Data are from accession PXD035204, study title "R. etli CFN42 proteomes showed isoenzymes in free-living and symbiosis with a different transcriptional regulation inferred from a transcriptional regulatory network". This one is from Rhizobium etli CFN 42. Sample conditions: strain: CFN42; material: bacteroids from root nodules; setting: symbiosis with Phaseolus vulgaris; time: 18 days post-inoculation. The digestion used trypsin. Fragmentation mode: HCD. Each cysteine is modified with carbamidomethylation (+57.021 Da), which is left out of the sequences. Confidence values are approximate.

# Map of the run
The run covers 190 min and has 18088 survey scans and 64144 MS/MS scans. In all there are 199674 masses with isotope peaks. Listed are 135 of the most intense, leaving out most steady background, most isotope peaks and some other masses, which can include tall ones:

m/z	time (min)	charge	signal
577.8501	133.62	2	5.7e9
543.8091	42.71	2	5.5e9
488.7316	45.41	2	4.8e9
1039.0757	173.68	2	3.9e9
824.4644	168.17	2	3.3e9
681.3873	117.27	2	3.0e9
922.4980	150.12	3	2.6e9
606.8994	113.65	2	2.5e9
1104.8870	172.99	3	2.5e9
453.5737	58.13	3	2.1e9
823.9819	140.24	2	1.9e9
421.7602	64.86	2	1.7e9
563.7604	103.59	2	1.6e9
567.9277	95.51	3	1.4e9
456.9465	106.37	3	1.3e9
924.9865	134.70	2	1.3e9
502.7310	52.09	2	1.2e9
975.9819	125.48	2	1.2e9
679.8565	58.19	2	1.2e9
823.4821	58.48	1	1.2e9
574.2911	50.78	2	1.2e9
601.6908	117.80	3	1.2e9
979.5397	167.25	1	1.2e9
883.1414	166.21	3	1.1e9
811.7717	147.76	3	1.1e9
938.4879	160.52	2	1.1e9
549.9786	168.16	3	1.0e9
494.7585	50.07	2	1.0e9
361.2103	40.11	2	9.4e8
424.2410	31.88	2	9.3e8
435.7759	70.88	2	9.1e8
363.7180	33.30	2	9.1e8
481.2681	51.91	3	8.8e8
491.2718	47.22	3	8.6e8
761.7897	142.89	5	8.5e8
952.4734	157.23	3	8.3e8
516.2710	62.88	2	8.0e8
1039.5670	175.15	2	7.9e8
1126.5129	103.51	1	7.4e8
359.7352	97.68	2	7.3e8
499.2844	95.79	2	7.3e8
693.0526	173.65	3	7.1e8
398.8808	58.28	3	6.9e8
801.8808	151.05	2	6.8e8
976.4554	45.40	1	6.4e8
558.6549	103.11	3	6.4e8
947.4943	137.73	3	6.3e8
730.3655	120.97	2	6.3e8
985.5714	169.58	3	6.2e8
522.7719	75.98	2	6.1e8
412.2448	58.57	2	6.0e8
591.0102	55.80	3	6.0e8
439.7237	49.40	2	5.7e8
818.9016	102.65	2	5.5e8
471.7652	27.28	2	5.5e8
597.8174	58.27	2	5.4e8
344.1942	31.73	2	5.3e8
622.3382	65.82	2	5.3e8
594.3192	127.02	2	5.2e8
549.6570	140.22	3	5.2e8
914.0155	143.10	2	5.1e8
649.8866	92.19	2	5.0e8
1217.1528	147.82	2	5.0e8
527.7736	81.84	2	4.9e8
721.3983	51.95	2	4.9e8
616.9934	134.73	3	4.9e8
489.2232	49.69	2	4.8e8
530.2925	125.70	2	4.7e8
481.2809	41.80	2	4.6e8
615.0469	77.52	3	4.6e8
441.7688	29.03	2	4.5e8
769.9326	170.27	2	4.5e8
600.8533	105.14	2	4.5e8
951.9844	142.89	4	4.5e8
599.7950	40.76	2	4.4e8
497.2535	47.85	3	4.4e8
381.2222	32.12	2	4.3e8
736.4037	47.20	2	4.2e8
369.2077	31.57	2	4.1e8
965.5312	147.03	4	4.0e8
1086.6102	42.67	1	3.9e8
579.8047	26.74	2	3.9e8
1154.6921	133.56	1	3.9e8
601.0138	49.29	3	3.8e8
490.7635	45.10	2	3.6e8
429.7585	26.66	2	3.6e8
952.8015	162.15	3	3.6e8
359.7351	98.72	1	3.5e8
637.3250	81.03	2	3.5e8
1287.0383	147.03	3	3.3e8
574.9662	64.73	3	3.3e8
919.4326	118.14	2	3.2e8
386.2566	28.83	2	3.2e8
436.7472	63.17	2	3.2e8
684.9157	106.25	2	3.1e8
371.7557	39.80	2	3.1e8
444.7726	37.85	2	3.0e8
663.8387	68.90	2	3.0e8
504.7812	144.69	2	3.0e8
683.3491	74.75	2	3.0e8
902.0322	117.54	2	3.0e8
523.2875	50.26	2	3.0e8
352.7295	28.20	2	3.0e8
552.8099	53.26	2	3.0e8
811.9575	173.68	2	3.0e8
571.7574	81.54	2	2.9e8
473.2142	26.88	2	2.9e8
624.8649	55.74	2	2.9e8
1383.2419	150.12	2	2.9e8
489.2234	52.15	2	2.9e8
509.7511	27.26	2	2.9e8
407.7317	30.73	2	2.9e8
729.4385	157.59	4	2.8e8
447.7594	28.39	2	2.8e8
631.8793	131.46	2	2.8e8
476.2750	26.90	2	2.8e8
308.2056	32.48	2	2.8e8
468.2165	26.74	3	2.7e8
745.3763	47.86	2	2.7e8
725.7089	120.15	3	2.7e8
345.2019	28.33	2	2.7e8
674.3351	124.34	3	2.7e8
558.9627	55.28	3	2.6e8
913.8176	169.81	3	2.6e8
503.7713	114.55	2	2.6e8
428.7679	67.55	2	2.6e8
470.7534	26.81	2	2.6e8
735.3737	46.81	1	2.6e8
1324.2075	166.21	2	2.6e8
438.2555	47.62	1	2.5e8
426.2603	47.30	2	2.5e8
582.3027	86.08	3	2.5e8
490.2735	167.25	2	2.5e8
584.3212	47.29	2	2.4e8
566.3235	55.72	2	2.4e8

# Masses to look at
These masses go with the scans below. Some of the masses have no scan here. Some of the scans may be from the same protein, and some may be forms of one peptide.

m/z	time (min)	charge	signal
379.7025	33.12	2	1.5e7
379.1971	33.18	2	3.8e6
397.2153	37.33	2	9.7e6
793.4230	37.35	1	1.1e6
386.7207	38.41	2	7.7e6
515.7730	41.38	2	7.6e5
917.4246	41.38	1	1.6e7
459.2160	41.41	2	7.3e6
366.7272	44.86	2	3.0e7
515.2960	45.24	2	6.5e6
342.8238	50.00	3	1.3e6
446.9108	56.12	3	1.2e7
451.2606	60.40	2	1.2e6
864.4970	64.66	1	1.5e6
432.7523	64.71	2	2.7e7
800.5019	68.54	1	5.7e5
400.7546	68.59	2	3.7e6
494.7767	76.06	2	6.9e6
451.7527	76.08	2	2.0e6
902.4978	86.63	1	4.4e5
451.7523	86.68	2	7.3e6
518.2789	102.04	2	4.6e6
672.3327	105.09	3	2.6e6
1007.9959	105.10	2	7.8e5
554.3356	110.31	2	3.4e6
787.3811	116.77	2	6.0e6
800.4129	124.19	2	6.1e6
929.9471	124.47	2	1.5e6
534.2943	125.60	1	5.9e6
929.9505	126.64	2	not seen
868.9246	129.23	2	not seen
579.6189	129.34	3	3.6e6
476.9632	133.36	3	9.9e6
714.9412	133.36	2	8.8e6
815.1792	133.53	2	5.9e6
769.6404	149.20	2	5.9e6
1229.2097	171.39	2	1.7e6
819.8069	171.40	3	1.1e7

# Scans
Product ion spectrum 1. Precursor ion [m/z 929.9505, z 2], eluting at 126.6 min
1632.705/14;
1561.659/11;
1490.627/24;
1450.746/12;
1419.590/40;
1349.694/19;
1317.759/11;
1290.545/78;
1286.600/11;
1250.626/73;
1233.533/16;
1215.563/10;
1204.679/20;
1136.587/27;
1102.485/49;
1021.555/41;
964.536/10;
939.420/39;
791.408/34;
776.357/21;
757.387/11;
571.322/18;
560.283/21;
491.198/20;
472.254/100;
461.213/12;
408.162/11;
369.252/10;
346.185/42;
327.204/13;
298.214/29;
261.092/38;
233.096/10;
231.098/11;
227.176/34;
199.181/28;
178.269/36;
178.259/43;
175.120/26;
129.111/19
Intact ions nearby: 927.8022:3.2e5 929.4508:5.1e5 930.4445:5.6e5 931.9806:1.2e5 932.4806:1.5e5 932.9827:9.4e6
Best match: ILCWANTNEPLDAGER (about even, 50%); else none of these (about even, 50%)
Source protein: Phosphatidylserine decarboxylase proenzyme (psd, Q2KAC2), if the peptide is right
Ions assigned: 175.120 [y(1)], 757.387 [y(7)], 1215.563 [y(11)], 1286.600 [y(12)], 1632.705 [y(14)], 227.176 [b(2)], 199.181 [a(2)]

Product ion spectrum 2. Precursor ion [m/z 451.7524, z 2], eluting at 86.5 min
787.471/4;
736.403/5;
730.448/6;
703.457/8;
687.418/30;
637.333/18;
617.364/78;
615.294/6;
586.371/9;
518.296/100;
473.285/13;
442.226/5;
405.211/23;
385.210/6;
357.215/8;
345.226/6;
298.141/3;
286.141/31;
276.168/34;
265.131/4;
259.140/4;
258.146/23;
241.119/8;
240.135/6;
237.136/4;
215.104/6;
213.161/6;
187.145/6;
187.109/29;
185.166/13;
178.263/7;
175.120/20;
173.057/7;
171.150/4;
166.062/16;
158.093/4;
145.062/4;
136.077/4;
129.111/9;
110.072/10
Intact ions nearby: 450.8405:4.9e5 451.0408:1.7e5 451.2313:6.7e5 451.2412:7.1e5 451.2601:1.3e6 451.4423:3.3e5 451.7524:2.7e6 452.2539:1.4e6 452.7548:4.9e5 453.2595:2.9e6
Best match: N(+0.98)GLVIETR (almost certain, 99%)
Source protein: Phosphatidylserine decarboxylase proenzyme (psd, Q2KAC2)
Ions assigned: 175.120 [y(1)], 276.168 [y(2)], 405.211 [y(3)], 518.296 [y(4)], 617.364 [y(5)], 730.448 [y(6)], 787.471 [y(7)], 173.057 [b(2)], 286.141 [b(3)], 385.210 [b(4)], 158.093 [y(1)-NH3], 259.140 [y(2)-NH3], 357.215 [y(6)-NH3(2+)], 145.062 [a(2)], 258.146 [a(3)], 185.166 [internal LV-CO], 213.161 [internal LV]

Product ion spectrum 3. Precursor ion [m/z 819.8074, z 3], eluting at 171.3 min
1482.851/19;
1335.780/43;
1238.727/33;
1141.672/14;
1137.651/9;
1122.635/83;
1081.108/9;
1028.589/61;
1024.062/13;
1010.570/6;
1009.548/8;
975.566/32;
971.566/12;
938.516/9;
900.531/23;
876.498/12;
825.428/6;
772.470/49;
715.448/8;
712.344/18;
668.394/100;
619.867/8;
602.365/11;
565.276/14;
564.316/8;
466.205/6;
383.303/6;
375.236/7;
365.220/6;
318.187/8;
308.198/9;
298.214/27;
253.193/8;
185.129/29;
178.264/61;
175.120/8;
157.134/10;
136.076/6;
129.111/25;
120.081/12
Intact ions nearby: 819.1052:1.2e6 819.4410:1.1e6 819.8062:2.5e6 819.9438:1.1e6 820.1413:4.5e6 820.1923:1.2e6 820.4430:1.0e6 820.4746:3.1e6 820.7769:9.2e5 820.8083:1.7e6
Best match: IALIGEAAHVFPPIGAQGLNLSLR (almost certain, 99%)
Source protein: Probable 2-octaprenyl-6-methoxyphenol hydroxylase protein (RHE_CH01962, Q2K8T8)
Ions assigned: 175.120 [y(1)], 375.236 [y(3)], 602.365 [y(5)], 715.448 [y(6)], 772.470 [y(7)], 900.531 [y(8)], 971.566 [y(9)], 1028.589 [y(10)], 1141.672 [y(11)], 1238.727 [y(12)], 619.867 [y(12)(2+)], 1335.780 [y(13)], 1482.851 [y(14)], 1024.062 [y(20)(2+)], 185.129 [b(2)], 298.214 [b(3)], 668.394 [b(7)], 876.498 [b(9)], 975.566 [b(10)], 1122.635 [b(11)], 1010.570 [y(10)-H2O], 157.134 [a(2)], 308.198 [internal PPI], 365.220 [internal PPIG], 564.316 [internal PPIGAQ], 120.081 [imm(F)]

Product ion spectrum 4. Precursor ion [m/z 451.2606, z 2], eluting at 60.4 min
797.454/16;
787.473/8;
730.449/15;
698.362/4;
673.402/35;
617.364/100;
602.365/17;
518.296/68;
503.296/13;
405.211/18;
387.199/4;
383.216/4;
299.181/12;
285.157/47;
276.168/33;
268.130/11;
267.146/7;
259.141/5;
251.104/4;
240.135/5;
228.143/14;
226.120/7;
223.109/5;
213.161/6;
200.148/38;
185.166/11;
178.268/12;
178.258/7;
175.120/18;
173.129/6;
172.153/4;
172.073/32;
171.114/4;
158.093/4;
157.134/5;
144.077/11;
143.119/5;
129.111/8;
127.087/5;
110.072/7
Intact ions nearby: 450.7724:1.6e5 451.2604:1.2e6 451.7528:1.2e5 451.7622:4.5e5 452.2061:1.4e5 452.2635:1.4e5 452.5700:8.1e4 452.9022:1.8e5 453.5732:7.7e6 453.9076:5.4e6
Compared with scan 2, the neutral mass is about 0.98 Da lighter. Shared peaks include that scan's y(1), y(2), y(3), y(4), y(5), y(6) and y(7). Shifted by that mass: that scan's b(2) to 172.073, b(3) to 285.157.
Best match: NGLVIETR (almost certain, 99%)
Source protein: Phosphatidylserine decarboxylase proenzyme (psd, Q2KAC2)
Ions assigned: 175.120 [y(1)], 276.168 [y(2)], 405.211 [y(3)], 518.296 [y(4)], 617.364 [y(5)], 730.449 [y(6)], 787.473 [y(7)], 172.073 [b(2)], 285.157 [b(3)], 158.093 [y(1)-NH3], 259.141 [y(2)-NH3], 387.199 [y(3)-H2O], 267.146 [b(3)-H2O], 268.130 [b(3)-NH3], 144.077 [a(2)], 143.119 [internal GL-CO], 171.114 [internal GL], 185.166 [internal LV-CO], 213.161 [internal LV]

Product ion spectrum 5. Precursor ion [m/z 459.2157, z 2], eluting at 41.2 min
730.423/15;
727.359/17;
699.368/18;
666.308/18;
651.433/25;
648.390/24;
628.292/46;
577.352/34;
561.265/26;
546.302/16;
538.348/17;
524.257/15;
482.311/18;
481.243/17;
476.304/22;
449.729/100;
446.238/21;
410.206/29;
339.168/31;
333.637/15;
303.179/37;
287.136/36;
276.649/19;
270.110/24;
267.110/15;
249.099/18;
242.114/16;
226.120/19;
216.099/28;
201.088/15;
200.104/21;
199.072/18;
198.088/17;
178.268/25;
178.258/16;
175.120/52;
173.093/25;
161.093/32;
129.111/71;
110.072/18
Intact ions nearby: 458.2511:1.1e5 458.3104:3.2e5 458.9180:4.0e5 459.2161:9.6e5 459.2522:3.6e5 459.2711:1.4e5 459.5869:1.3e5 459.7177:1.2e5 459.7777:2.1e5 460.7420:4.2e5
Best match: EVQAAEEAA (highly likely, 90%)
Source protein: Large ribosomal subunit protein uL22 (rplV, Q2K9L1)
Ions assigned: 161.093 [y(2)], 628.292 [b(6)], 339.168 [b(3)-H2O], 410.206 [b(4)-H2O], 481.243 [b(5)-H2O]

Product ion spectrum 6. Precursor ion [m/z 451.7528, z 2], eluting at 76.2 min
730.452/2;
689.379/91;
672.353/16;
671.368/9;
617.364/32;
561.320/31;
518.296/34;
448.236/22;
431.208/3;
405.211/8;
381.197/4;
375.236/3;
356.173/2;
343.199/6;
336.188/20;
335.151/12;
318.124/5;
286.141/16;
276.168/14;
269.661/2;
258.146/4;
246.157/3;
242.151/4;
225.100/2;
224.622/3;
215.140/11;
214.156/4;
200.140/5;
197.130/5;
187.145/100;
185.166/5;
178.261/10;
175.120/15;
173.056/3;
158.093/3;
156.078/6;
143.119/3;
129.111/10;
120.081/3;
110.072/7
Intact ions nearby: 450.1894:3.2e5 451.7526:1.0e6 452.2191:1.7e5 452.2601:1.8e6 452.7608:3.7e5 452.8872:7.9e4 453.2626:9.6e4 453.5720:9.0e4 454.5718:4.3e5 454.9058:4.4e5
The same precursor as scan 2, but 10 min earlier. Recurring here: that scan's b(2), b(3), y(1), y(2), y(3), y(4), y(5) and y(6).
Best match: N(+0.98)GLVIETR (almost certain, 98%)
Source protein: Phosphatidylserine decarboxylase proenzyme (psd, Q2KAC2)
Ions assigned: 175.120 [y(1)], 276.168 [y(2)], 405.211 [y(3)], 518.296 [y(4)], 617.364 [y(5)], 730.452 [y(6)], 173.056 [b(2)], 286.141 [b(3)], 158.093 [y(1)-NH3], 258.146 [a(3)]

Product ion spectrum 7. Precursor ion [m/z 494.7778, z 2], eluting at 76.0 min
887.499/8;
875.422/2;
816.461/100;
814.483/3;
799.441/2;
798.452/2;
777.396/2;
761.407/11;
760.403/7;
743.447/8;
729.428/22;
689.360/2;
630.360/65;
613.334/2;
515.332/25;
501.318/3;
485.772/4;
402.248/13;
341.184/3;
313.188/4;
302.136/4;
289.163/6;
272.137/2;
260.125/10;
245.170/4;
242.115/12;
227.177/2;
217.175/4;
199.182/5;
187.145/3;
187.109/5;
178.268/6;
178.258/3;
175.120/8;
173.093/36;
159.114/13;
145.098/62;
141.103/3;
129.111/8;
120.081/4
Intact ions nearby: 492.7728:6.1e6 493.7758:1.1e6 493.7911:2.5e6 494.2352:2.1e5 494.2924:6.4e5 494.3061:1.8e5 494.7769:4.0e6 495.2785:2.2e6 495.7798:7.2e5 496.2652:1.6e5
Best match: TASVDLLNR (almost certain, 99%)
Source protein: Probable 2-octaprenyl-6-methoxyphenol hydroxylase protein (RHE_CH01962, Q2K8T8)
Ions assigned: 175.120 [y(1)], 289.163 [y(2)], 402.248 [y(3)], 515.332 [y(4)], 630.360 [y(5)], 729.428 [y(6)], 816.461 [y(7)], 887.499 [y(8)], 173.093 [b(2)], 260.125 [b(3)], 272.137 [y(2)-NH3], 613.334 [y(5)-NH3], 798.452 [y(7)-H2O], 799.441 [y(7)-NH3], 242.115 [b(3)-H2O], 341.184 [b(4)-H2O], 145.098 [a(2)], 485.772 [prec-H2O(2+)], 159.114 [internal SV-CO], 187.109 [internal SV], 199.182 [internal LL-CO], 227.177 [internal LL], 302.136 [internal SVD]

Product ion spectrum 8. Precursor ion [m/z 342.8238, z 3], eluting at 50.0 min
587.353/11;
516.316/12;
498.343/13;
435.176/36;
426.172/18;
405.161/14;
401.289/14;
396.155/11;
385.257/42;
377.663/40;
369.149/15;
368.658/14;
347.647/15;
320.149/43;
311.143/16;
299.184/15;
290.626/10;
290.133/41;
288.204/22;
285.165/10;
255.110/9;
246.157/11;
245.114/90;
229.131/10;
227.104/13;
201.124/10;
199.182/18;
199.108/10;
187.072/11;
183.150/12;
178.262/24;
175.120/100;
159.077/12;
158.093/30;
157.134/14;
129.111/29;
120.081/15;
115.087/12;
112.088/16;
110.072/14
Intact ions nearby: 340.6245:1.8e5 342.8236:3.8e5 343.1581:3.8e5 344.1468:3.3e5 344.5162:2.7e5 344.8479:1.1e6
Best match: not identified

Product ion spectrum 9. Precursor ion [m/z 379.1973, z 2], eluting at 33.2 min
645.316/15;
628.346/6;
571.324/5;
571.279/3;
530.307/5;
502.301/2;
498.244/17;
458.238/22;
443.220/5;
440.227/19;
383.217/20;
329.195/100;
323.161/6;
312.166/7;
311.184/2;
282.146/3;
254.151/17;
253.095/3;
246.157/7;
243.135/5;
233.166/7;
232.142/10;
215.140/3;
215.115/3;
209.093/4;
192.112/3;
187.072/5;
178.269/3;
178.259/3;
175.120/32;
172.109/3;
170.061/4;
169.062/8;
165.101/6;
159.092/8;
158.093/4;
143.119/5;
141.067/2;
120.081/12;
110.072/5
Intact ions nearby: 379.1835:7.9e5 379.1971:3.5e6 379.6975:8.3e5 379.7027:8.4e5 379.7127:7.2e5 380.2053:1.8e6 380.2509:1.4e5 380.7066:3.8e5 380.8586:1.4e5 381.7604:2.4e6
Best match: EGIEPGR (almost certain, 99%)
Source protein: Probable 2-octaprenyl-6-methoxyphenol hydroxylase protein (RHE_CH01962, Q2K8T8)
Ions assigned: 175.120 [y(1)], 232.142 [y(2)], 329.195 [y(3)], 458.238 [y(4)], 571.324 [y(5)], 628.346 [y(6)], 187.072 [b(2)], 158.093 [y(1)-NH3], 215.115 [y(2)-NH3], 311.184 [y(3)-H2O], 312.166 [y(3)-NH3], 440.227 [y(4)-H2O], 169.062 [b(2)-H2O], 282.146 [b(3)-H2O], 215.140 [internal IE-CO], 243.135 [internal IE]

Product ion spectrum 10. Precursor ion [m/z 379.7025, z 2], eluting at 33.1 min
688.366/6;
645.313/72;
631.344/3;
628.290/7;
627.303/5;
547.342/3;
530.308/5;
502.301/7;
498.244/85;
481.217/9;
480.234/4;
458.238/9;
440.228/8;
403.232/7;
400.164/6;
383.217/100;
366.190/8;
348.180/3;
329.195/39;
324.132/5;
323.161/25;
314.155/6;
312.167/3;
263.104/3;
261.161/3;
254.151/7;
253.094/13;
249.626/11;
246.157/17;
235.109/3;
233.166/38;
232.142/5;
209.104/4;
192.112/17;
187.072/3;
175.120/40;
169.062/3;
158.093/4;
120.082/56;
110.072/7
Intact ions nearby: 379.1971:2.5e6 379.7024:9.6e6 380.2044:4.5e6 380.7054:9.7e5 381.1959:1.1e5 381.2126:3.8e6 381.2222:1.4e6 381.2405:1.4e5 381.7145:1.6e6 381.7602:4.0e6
Best match: EGIEPGR selected as M+1 (highly likely, 90%)
Source protein: Probable 2-octaprenyl-6-methoxyphenol hydroxylase protein (RHE_CH01962, Q2K8T8)
Ions assigned: 175.120 [y(1)], 232.142 [y(2)], 329.195 [y(3)], 458.238 [y(4)], 187.072 [b(2)], 158.093 [y(1)-NH3], 312.167 [y(3)-NH3], 440.228 [y(4)-H2O], 169.062 [b(2)-H2O]

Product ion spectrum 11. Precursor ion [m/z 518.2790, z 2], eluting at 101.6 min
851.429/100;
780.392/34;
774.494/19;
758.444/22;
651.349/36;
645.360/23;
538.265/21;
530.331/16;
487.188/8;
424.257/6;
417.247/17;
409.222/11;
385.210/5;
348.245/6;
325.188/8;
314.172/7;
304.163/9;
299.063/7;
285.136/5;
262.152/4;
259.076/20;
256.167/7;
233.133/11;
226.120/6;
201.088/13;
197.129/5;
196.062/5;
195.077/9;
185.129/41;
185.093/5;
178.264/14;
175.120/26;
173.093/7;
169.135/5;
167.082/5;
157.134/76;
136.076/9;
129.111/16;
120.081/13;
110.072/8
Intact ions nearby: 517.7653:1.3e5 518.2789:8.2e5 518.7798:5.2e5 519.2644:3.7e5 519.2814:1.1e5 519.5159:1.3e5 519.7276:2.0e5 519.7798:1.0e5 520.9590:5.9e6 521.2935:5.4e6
Best match: ALAELEFSR (almost certain, 99%)
Source protein: Large ribosomal subunit protein uL22 (rplV, Q2K9L1)
Ions assigned: 175.120 [y(1)], 262.152 [y(2)], 409.222 [y(3)], 538.265 [y(4)], 651.349 [y(5)], 780.392 [y(6)], 851.429 [y(7)], 185.129 [b(2)], 256.167 [b(3)], 385.210 [b(4)], 157.134 [a(2)], 173.093 [internal AE-CO], 201.088 [internal AE], 314.172 [internal LAE], 120.081 [imm(F)]

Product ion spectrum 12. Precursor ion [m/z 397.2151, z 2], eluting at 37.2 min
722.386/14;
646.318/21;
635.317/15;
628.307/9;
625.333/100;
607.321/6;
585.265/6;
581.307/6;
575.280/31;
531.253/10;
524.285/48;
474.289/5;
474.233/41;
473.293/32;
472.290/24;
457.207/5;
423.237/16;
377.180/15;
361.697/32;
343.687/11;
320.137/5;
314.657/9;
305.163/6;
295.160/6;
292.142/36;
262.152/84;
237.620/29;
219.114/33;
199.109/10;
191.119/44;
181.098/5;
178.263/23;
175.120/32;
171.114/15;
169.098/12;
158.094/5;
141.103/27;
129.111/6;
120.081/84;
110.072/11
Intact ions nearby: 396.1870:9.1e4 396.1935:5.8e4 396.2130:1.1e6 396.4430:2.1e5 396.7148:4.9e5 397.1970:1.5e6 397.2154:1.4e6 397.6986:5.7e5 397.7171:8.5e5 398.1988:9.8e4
Best match: APTTTFR (almost certain, 99%)
Source protein: Probable 2-octaprenyl-6-methoxyphenol hydroxylase protein (RHE_CH01962, Q2K8T8)
Ions assigned: 175.120 [y(1)], 423.237 [y(3)], 524.285 [y(4)], 625.333 [y(5)], 722.386 [y(6)], 361.697 [y(6)(2+)], 169.098 [b(2)], 158.094 [y(1)-NH3], 305.163 [y(2)-NH3], 607.321 [y(5)-H2O], 141.103 [a(2)], 171.114 [internal PT-CO], 181.098 [internal PT-H2O], 199.109 [internal PT], 120.081 [imm(F)]

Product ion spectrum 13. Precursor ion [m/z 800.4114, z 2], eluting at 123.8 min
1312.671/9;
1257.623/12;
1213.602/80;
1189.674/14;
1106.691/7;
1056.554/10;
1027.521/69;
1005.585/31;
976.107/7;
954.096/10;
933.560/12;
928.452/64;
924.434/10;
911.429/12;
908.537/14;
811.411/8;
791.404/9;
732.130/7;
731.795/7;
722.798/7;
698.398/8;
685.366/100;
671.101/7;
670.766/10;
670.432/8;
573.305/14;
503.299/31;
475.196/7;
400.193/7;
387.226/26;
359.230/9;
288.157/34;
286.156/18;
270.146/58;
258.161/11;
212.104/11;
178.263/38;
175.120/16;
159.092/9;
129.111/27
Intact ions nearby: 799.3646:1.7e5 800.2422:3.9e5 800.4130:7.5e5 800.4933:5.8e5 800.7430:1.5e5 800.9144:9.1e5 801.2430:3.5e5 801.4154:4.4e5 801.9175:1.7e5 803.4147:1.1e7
Best match: SSLVWVQDPAEAAAR (highly likely, 90%)
Source protein: Probable 2-octaprenyl-6-methoxyphenol hydroxylase protein (RHE_CH01962, Q2K8T8)
Ions assigned: 175.120 [y(1)], 685.366 [y(7)], 928.452 [y(9)], 1027.521 [y(10)], 1213.602 [y(11)], 1312.671 [y(12)], 288.157 [b(3)], 387.226 [b(4)], 573.305 [b(5)], 911.429 [y(9)-NH3], 270.146 [b(3)-H2O], 359.230 [a(4)], 791.404 [prec-H2O(2+)], 258.161 [internal VW-CO], 286.156 [internal VW], 159.092 [imm(W)]

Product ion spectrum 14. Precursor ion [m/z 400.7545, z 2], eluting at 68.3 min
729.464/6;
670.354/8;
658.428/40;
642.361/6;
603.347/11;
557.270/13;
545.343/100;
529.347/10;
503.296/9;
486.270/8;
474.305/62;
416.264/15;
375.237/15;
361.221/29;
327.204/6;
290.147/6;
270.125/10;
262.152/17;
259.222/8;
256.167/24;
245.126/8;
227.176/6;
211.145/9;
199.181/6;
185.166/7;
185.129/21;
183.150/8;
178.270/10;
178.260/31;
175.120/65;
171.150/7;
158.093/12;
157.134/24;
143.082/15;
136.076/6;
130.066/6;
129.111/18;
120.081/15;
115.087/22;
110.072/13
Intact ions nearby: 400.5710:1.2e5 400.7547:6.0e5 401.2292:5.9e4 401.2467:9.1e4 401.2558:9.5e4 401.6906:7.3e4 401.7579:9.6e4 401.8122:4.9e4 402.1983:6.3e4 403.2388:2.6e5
Best match: AALALVSR (almost certain, 99%)
Source protein: Molybdenum ABC transporter, substrate-binding protein (modA, Q2K2X2)
Ions assigned: 175.120 [y(1)], 262.152 [y(2)], 361.221 [y(3)], 474.305 [y(4)], 545.343 [y(5)], 658.428 [y(6)], 729.464 [y(7)], 143.082 [b(2)], 256.167 [b(3)], 327.204 [b(4)], 158.093 [y(1)-NH3], 245.126 [y(2)-NH3], 115.087 [a(2)], 157.134 [internal AL-CO], 185.129 [internal AL]

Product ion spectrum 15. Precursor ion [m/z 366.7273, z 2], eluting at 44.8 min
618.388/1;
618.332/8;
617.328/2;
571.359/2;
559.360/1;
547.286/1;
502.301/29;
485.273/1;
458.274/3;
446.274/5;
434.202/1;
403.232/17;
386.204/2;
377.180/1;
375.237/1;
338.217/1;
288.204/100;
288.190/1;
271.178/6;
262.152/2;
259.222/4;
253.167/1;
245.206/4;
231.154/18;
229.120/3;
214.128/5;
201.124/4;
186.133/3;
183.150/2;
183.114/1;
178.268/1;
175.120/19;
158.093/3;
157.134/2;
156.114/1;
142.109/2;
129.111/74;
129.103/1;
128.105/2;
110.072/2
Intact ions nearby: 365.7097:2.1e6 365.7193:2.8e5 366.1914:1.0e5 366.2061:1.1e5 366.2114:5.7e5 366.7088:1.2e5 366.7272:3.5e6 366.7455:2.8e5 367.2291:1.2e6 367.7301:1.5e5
Best match: unknown

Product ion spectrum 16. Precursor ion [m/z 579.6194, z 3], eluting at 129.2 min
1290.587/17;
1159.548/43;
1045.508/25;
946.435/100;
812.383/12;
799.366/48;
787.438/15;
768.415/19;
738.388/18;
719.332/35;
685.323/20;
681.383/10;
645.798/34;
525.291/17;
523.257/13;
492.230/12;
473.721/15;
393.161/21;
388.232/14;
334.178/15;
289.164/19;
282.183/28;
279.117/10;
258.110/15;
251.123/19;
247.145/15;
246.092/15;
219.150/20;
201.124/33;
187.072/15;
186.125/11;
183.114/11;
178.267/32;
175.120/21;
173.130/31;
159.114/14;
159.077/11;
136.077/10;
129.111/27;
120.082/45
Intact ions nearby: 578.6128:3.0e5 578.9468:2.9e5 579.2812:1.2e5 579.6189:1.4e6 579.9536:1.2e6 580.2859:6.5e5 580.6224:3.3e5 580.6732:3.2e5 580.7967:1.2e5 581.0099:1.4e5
Best match: ISVFMNVFNCHVNR (almost certain, 99%)
Source protein: Phosphatidylserine decarboxylase proenzyme (psd, Q2KAC2)
Ions assigned: 175.120 [y(1)], 289.164 [y(2)], 388.232 [y(3)], 525.291 [y(4)], 685.323 [y(5)], 799.366 [y(6)], 946.435 [y(7)], 473.721 [y(7)(2+)], 1045.508 [y(8)], 523.257 [y(8)(2+)], 1159.548 [y(9)], 1290.587 [y(10)], 645.798 [y(10)(2+)], 719.332 [y(11)(2+)], 812.383 [y(13)(2+)], 201.124 [b(2)], 183.114 [b(2)-H2O], 282.183 [b(3)-H2O], 173.130 [a(2)], 219.150 [internal VF-CO], 246.092 [internal MN], 247.145 [internal VF], 251.123 [internal FM-CO], 279.117 [internal FM], 334.178 [internal SVF], 393.161 [internal FMN], 492.230 [internal VFMN], 120.082 [imm(F)]

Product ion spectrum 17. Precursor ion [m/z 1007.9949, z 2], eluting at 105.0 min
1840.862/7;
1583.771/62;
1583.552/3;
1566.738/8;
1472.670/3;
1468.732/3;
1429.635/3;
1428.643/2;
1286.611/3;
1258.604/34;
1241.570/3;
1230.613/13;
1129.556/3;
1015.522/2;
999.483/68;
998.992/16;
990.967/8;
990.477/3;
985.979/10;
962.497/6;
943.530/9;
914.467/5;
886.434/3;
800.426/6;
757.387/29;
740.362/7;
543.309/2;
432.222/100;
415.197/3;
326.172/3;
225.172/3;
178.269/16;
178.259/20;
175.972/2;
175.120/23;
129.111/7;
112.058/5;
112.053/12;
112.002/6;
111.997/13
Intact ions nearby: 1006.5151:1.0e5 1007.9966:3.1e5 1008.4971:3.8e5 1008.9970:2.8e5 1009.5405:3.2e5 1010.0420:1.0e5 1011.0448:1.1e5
Best match: RILCWANTNEPLDAGER (almost certain, 99%)
Source protein: Phosphatidylserine decarboxylase proenzyme (psd, Q2KAC2)
Ions assigned: 175.120 [y(1)], 432.222 [y(4)], 757.387 [y(7)], 886.434 [y(8)], 1286.611 [y(12)], 1472.670 [y(13)], 543.309 [b(4)], 800.426 [b(6)], 914.467 [b(7)], 1015.522 [b(8)], 1129.556 [b(9)], 1258.604 [b(10)], 1468.732 [b(12)], 1583.771 [b(13)], 1840.862 [b(16)], 415.197 [y(4)-NH3], 740.362 [y(7)-NH3], 1241.570 [b(10)-NH3], 1566.738 [b(13)-NH3], 1230.613 [a(10)], 998.992 [prec-H2O(2+)], 999.483 [prec-NH3(2+)], 326.172 [internal PLD]

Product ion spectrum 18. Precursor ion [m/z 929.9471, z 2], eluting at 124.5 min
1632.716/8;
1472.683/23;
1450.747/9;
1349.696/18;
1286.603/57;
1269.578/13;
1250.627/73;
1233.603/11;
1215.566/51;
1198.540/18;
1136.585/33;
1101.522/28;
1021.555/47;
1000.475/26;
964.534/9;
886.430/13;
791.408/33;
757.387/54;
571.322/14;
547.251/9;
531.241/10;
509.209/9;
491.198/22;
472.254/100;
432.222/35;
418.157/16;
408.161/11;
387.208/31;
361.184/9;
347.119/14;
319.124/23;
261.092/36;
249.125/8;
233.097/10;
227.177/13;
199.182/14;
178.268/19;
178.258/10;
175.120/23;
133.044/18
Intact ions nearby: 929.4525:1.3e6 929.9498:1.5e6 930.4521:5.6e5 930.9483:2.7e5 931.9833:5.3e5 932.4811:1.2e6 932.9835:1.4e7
Against scan 17, this peptide measures about 156.10 Da lighter. Shared peaks include scan 17's y(1), y(4), y(7), y(8), y(12) and y(13). Moved by the same mass: that scan's b(4) to 387.208 (b(3) here).
Best match: ILCWANTNEPLDAGER (almost certain, 99%)
Source protein: Phosphatidylserine decarboxylase proenzyme (psd, Q2KAC2)
Ions assigned: 175.120 [y(1)], 361.184 [y(3)], 432.222 [y(4)], 547.251 [y(5)], 757.387 [y(7)], 886.430 [y(8)], 1000.475 [y(9)], 1101.522 [y(10)], 1215.566 [y(11)], 1286.603 [y(12)], 1472.683 [y(13)], 1632.716 [y(14)], 227.177 [b(2)], 387.208 [b(3)], 1198.540 [y(11)-NH3], 1269.578 [y(12)-NH3], 199.182 [a(2)], 319.124 [internal CW-CO], 347.119 [internal CW], 418.157 [internal CWA], 531.241 [internal LCWA], 133.044 [imm(C(cam))]

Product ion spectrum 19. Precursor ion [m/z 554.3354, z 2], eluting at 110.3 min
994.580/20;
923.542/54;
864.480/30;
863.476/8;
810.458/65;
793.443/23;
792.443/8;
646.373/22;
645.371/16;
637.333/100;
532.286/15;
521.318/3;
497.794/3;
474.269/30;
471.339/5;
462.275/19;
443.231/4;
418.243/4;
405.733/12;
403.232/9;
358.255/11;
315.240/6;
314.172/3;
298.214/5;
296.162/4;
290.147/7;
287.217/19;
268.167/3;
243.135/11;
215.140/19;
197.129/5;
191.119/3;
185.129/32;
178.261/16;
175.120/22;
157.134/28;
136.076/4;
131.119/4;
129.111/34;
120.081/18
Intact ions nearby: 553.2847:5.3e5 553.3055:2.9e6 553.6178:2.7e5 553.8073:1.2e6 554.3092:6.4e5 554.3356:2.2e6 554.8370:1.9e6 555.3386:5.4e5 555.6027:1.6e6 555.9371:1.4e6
Best match: not identified
Seems to contain ions of: ELAFLNSGVR (2+, m/z 553.31): 175.120 [y(1)], 243.135 [b(2)], 314.172 [b(3)], 418.243 [y(4)], 532.286 [y(5)], 645.371 [y(6)], 863.476 [y(8)]

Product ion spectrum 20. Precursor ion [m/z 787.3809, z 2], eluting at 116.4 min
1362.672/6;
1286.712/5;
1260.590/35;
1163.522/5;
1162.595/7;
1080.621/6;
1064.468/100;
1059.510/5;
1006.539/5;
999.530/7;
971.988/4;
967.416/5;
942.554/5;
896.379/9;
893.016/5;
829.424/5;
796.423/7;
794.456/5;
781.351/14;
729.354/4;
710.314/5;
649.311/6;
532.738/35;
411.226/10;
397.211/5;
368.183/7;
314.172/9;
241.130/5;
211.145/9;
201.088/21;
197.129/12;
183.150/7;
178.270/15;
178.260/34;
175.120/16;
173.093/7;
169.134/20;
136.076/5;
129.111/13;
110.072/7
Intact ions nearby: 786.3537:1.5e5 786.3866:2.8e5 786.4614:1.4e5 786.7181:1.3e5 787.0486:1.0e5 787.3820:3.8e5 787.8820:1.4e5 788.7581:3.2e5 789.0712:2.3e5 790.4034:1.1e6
Best match: AELPVPADAGESFDR (almost certain, 99%)
Source protein: Probable 2-octaprenyl-6-methoxyphenol hydroxylase protein (RHE_CH01962, Q2K8T8)
Ions assigned: 175.120 [y(1)], 710.314 [y(6)], 781.351 [y(7)], 896.379 [y(8)], 967.416 [y(9)], 1064.468 [y(10)], 532.738 [y(10)(2+)], 1260.590 [y(12)], 201.088 [b(2)], 314.172 [b(3)], 411.226 [b(4)], 173.093 [a(2)], 169.134 [internal PV-CO], 183.150 [internal LP-CO], 197.129 [internal PV], 211.145 [internal LP]

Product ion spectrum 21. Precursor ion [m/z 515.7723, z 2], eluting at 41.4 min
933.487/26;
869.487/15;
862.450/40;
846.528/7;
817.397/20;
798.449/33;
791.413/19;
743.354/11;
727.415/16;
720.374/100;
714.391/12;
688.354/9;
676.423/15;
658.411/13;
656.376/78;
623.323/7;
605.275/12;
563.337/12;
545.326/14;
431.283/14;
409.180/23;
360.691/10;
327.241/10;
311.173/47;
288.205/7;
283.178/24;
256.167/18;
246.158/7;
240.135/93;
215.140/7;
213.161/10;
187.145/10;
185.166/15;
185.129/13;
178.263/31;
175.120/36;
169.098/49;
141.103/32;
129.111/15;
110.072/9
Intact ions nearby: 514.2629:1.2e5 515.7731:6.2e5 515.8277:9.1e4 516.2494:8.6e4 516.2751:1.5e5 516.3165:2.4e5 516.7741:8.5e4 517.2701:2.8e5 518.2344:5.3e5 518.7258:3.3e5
Best match: PAAAPLTSM(+15.99)R (almost certain, 99%)
Source protein: Probable 2-octaprenyl-6-methoxyphenol hydroxylase protein (RHE_CH01962, Q2K8T8)
Ions assigned: 175.120 [y(1)], 623.323 [y(5)], 720.374 [y(6)], 360.691 [y(6)(2+)], 791.413 [y(7)], 862.450 [y(8)], 933.487 [y(9)], 169.098 [b(2)], 240.135 [b(3)], 311.173 [b(4)], 656.376 [y(6)-CH4SO], 727.415 [y(7)-CH4SO], 798.449 [y(8)-CH4SO], 869.487 [y(9)-CH4SO], 141.103 [a(2)], 283.178 [a(4)], 187.145 [internal LT-CO], 215.140 [internal LT]

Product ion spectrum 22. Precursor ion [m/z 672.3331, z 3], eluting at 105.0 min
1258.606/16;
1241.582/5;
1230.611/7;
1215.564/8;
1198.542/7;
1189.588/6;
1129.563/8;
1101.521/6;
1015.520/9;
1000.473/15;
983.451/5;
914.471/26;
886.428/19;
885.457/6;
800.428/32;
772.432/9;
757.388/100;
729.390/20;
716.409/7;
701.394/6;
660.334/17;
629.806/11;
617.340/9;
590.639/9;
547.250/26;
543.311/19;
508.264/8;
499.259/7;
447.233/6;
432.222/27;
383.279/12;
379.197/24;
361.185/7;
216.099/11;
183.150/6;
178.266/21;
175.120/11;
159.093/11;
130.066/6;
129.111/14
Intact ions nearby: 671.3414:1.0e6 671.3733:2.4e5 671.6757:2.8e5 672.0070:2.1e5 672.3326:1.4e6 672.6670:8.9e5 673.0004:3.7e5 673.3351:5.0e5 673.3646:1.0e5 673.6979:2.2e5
The same neutral mass as scan 17, at another charge and at about the same time. The peaks in common include scan 17's b(7), b(8), b(9), b(10), y(1), y(4), y(7) and y(8).
Best match: RILCWANTNEPLDAGER (almost certain, 99%)
Source protein: Phosphatidylserine decarboxylase proenzyme (psd, Q2KAC2)
Ions assigned: 175.120 [y(1)], 361.185 [y(3)], 432.222 [y(4)], 547.250 [y(5)], 660.334 [y(6)], 757.388 [y(7)], 379.197 [y(7)(2+)], 886.428 [y(8)], 1000.473 [y(9)], 1101.521 [y(10)], 1215.564 [y(11)], 383.279 [b(3)], 543.311 [b(4)], 729.390 [b(5)], 800.428 [b(6)], 914.471 [b(7)], 1015.520 [b(8)], 508.264 [b(8)(2+)], 1129.563 [b(9)], 1258.606 [b(10)], 629.806 [b(10)(2+)], 983.451 [y(9)-NH3], 1198.542 [y(11)-NH3], 499.259 [b(8)-H2O(2+)], 1241.582 [b(10)-NH3], 701.394 [a(5)], 772.432 [a(6)], 1230.611 [a(10)], 216.099 [internal NT], 159.093 [imm(W)]

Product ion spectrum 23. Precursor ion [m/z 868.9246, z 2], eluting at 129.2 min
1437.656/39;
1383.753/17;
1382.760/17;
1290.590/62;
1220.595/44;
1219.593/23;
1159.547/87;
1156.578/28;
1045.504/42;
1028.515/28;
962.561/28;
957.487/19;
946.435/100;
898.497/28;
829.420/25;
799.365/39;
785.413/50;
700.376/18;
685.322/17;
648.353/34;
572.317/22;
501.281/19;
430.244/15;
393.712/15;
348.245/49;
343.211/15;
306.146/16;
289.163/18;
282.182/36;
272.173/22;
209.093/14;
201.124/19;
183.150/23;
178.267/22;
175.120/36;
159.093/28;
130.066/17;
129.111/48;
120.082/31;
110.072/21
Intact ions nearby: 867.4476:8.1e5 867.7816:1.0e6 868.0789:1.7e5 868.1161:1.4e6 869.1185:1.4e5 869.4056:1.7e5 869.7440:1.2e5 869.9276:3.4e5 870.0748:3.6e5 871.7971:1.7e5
The same neutral mass as scan 16, in a different charge state and at about the same time. Recurring here: scan 16's y(1), y(2), y(5), y(6), y(7), y(8), y(9) and y(10).
Best match: ISVFMNVFNCHVNR (almost certain, 99%)
Source protein: Phosphatidylserine decarboxylase proenzyme (psd, Q2KAC2)
Ions assigned: 175.120 [y(1)], 289.163 [y(2)], 685.322 [y(5)], 799.365 [y(6)], 946.435 [y(7)], 1045.504 [y(8)], 1159.547 [y(9)], 1290.590 [y(10)], 1437.656 [y(11)], 201.124 [b(2)], 282.182 [b(3)-H2O], 110.072 [imm(H)], 120.082 [imm(F)]

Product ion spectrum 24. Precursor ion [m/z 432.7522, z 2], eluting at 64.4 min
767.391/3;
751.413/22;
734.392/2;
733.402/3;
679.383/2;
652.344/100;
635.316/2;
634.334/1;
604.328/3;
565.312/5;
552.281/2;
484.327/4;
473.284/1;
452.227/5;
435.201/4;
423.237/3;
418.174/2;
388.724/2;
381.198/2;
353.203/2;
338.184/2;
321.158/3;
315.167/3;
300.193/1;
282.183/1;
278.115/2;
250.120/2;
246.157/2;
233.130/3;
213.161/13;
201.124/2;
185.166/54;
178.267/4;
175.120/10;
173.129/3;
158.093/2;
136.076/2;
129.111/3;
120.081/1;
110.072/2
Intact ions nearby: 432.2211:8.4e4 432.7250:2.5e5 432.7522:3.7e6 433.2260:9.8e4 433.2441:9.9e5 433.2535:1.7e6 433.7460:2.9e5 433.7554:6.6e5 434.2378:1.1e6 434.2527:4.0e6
Best match: IVSINYR (almost certain, 99%)
Source protein: Phosphatidylserine decarboxylase proenzyme (psd, Q2KAC2)
Ions assigned: 175.120 [y(1)], 338.184 [y(2)], 452.227 [y(3)], 565.312 [y(4)], 652.344 [y(5)], 751.413 [y(6)], 213.161 [b(2)], 300.193 [b(3)], 158.093 [y(1)-NH3], 321.158 [y(2)-NH3], 435.201 [y(3)-NH3], 634.334 [y(5)-H2O], 635.316 [y(5)-NH3], 733.402 [y(6)-H2O], 734.392 [y(6)-NH3], 282.183 [b(3)-H2O], 185.166 [a(2)], 173.129 [internal SI-CO], 201.124 [internal SI], 250.120 [internal NY-CO], 278.115 [internal NY], 315.167 [internal SIN], 136.076 [imm(Y)]

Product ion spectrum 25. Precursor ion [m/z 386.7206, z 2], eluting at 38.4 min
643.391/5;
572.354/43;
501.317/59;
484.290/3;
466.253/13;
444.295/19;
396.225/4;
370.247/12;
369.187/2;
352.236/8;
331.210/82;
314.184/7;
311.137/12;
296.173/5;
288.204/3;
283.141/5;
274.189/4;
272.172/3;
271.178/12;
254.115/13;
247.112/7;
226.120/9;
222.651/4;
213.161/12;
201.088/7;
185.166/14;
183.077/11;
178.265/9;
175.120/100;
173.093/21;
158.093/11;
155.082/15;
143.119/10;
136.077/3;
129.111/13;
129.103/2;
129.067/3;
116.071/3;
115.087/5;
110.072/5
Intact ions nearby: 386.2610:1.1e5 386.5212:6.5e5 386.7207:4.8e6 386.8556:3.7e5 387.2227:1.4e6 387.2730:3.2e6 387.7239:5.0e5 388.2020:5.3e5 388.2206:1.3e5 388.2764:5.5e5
Best match: EAAGIGVR (almost certain, 99%)
Source protein: Probable 2-octaprenyl-6-methoxyphenol hydroxylase protein (RHE_CH01962, Q2K8T8)
Ions assigned: 175.120 [y(1)], 274.189 [y(2)], 331.210 [y(3)], 444.295 [y(4)], 222.651 [y(4)(2+)], 501.317 [y(5)], 572.354 [y(6)], 643.391 [y(7)], 201.088 [b(2)], 158.093 [y(1)-NH3], 314.184 [y(3)-NH3], 484.290 [y(5)-NH3], 183.077 [b(2)-H2O], 254.115 [b(3)-H2O], 311.137 [b(4)-H2O], 173.093 [a(2)], 129.067 [internal AG]

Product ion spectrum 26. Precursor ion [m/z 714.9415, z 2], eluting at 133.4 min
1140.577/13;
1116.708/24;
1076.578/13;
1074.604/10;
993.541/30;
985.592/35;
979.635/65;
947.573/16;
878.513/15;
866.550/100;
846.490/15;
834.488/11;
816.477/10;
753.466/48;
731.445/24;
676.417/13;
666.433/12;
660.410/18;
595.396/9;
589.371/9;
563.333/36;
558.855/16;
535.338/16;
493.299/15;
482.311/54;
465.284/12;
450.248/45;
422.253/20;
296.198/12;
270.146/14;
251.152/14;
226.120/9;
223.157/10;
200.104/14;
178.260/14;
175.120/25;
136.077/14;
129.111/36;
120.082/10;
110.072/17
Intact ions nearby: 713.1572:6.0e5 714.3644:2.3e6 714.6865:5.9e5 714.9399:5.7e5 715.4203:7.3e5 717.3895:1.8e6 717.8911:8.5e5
Best match: AAGLHILSAIPPLR (almost certain, 99%)
Source protein: Probable 2-octaprenyl-6-methoxyphenol hydroxylase protein (RHE_CH01962, Q2K8T8)
Ions assigned: 175.120 [y(1)], 482.311 [y(4)], 595.396 [y(5)], 666.433 [y(6)], 753.466 [y(7)], 866.550 [y(8)], 979.635 [y(9)], 558.855 [y(10)(2+)], 200.104 [b(3)], 450.248 [b(5)], 563.333 [b(6)], 676.417 [b(7)], 834.488 [b(9)], 947.573 [b(10)], 465.284 [y(4)-NH3], 816.477 [b(9)-H2O], 422.253 [a(5)], 535.338 [a(6)], 223.157 [internal LH-CO], 251.152 [internal LH], 110.072 [imm(H)]

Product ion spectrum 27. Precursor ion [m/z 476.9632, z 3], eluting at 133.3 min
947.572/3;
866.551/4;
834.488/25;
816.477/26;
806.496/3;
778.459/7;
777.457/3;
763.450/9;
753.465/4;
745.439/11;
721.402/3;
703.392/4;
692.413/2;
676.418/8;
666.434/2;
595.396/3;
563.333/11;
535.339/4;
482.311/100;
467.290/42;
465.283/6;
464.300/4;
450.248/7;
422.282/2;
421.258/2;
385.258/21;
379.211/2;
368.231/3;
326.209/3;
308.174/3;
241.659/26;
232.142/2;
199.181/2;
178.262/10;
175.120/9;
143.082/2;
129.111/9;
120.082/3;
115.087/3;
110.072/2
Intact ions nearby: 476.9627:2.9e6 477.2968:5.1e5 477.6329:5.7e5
The same neutral mass as scan 26, in a different charge state and at about the same time. The peaks in common include that scan's b(9), b(10), y(1), y(4), y(5), y(6), y(7) and y(8).
Best match: AAGLHILSAIPPLR (almost certain, 99%)
Source protein: Probable 2-octaprenyl-6-methoxyphenol hydroxylase protein (RHE_CH01962, Q2K8T8)
Ions assigned: 175.120 [y(1)], 385.258 [y(3)], 482.311 [y(4)], 241.659 [y(4)(2+)], 595.396 [y(5)], 666.434 [y(6)], 753.465 [y(7)], 866.551 [y(8)], 143.082 [b(2)], 450.248 [b(5)], 563.333 [b(6)], 676.418 [b(7)], 763.450 [b(8)], 834.488 [b(9)], 947.572 [b(10)], 368.231 [y(3)-NH3], 464.300 [y(4)-H2O], 465.283 [y(4)-NH3], 745.439 [b(8)-H2O], 816.477 [b(9)-H2O], 115.087 [a(2)], 535.339 [a(6)], 806.496 [a(9)], 308.174 [internal GLH], 379.211 [internal AGLH], 421.258 [internal GLHI], 110.072 [imm(H)]

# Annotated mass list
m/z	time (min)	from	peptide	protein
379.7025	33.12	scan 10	EGIEPGR selected as M+1	Probable 2-octaprenyl-6-methoxyphenol hydroxylase protein (Q2K8T8)
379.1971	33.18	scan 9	EGIEPGR	Probable 2-octaprenyl-6-methoxyphenol hydroxylase protein (Q2K8T8)
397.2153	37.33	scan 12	APTTTFR	Probable 2-octaprenyl-6-methoxyphenol hydroxylase protein (Q2K8T8)
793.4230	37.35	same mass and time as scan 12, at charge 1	APTTTFR	Probable 2-octaprenyl-6-methoxyphenol hydroxylase protein (Q2K8T8)
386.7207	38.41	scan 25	EAAGIGVR	Probable 2-octaprenyl-6-methoxyphenol hydroxylase protein (Q2K8T8)
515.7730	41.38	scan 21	PAAAPLTSM(+15.99)R	Probable 2-octaprenyl-6-methoxyphenol hydroxylase protein (Q2K8T8)
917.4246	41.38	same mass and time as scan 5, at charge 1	EVQAAEEAA	rplV
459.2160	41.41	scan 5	EVQAAEEAA	rplV
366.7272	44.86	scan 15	no label	-
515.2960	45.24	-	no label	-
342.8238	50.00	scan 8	no label	-
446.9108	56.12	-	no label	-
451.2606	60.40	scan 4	NGLVIETR	psd
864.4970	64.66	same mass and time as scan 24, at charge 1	IVSINYR	psd
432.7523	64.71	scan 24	IVSINYR	psd
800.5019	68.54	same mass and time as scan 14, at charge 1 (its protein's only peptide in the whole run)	AALALVSR	modA (rests on one peptide)
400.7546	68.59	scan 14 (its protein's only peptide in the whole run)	AALALVSR	modA (rests on one peptide)
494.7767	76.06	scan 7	TASVDLLNR	Probable 2-octaprenyl-6-methoxyphenol hydroxylase protein (Q2K8T8)
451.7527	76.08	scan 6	N(+0.98)GLVIETR	psd
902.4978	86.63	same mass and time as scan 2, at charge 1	N(+0.98)GLVIETR	psd
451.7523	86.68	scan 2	N(+0.98)GLVIETR	psd
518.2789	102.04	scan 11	ALAELEFSR	rplV
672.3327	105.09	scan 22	RILCWANTNEPLDAGER	psd
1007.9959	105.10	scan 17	RILCWANTNEPLDAGER	psd
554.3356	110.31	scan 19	no label	-
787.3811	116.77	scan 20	AELPVPADAGESFDR	Probable 2-octaprenyl-6-methoxyphenol hydroxylase protein (Q2K8T8)
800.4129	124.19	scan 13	SSLVWVQDPAEAAAR	Probable 2-octaprenyl-6-methoxyphenol hydroxylase protein (Q2K8T8)
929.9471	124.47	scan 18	ILCWANTNEPLDAGER	psd
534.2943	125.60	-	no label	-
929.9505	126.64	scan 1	ILCWANTNEPLDAGER (uncertain)	psd, if the peptide is right
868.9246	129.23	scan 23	ISVFMNVFNCHVNR	psd
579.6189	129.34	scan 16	ISVFMNVFNCHVNR	psd
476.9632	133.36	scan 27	AAGLHILSAIPPLR	Probable 2-octaprenyl-6-methoxyphenol hydroxylase protein (Q2K8T8)
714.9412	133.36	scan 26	AAGLHILSAIPPLR	Probable 2-octaprenyl-6-methoxyphenol hydroxylase protein (Q2K8T8)
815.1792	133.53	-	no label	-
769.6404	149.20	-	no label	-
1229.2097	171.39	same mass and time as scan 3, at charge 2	IALIGEAAHVFPPIGAQGLNLSLR	Probable 2-octaprenyl-6-methoxyphenol hydroxylase protein (Q2K8T8)
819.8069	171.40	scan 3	IALIGEAAHVFPPIGAQGLNLSLR	Probable 2-octaprenyl-6-methoxyphenol hydroxylase protein (Q2K8T8)

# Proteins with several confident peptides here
- Scans 2, 4, 6, 16, 17, 18, 22, 23 and 24: 5 peptides of Phosphatidylserine decarboxylase proenzyme (psd, Q2KAC2). These scans cover residues 98-111, 118-124, 143-150 and 166-182 of its 232 residues. Scan 1 may belong here too.
- Scans 3, 7, 9, 10, 12, 13, 20, 21, 25, 26 and 27: 9 peptides of Probable 2-octaprenyl-6-methoxyphenol hydroxylase protein (RHE_CH01962, Q2K8T8). These scans cover residues 19-28, 39-45, 121-128, 171-185, 232-255, 268-282, 292-300, 314-327 and 333-339 of its 357 residues.
- Scans 5 and 11: 2 peptides of Large ribosomal subunit protein uL22 (rplV, Q2K9L1). These scans cover residues 44-52 and 121-129 of its 129 residues.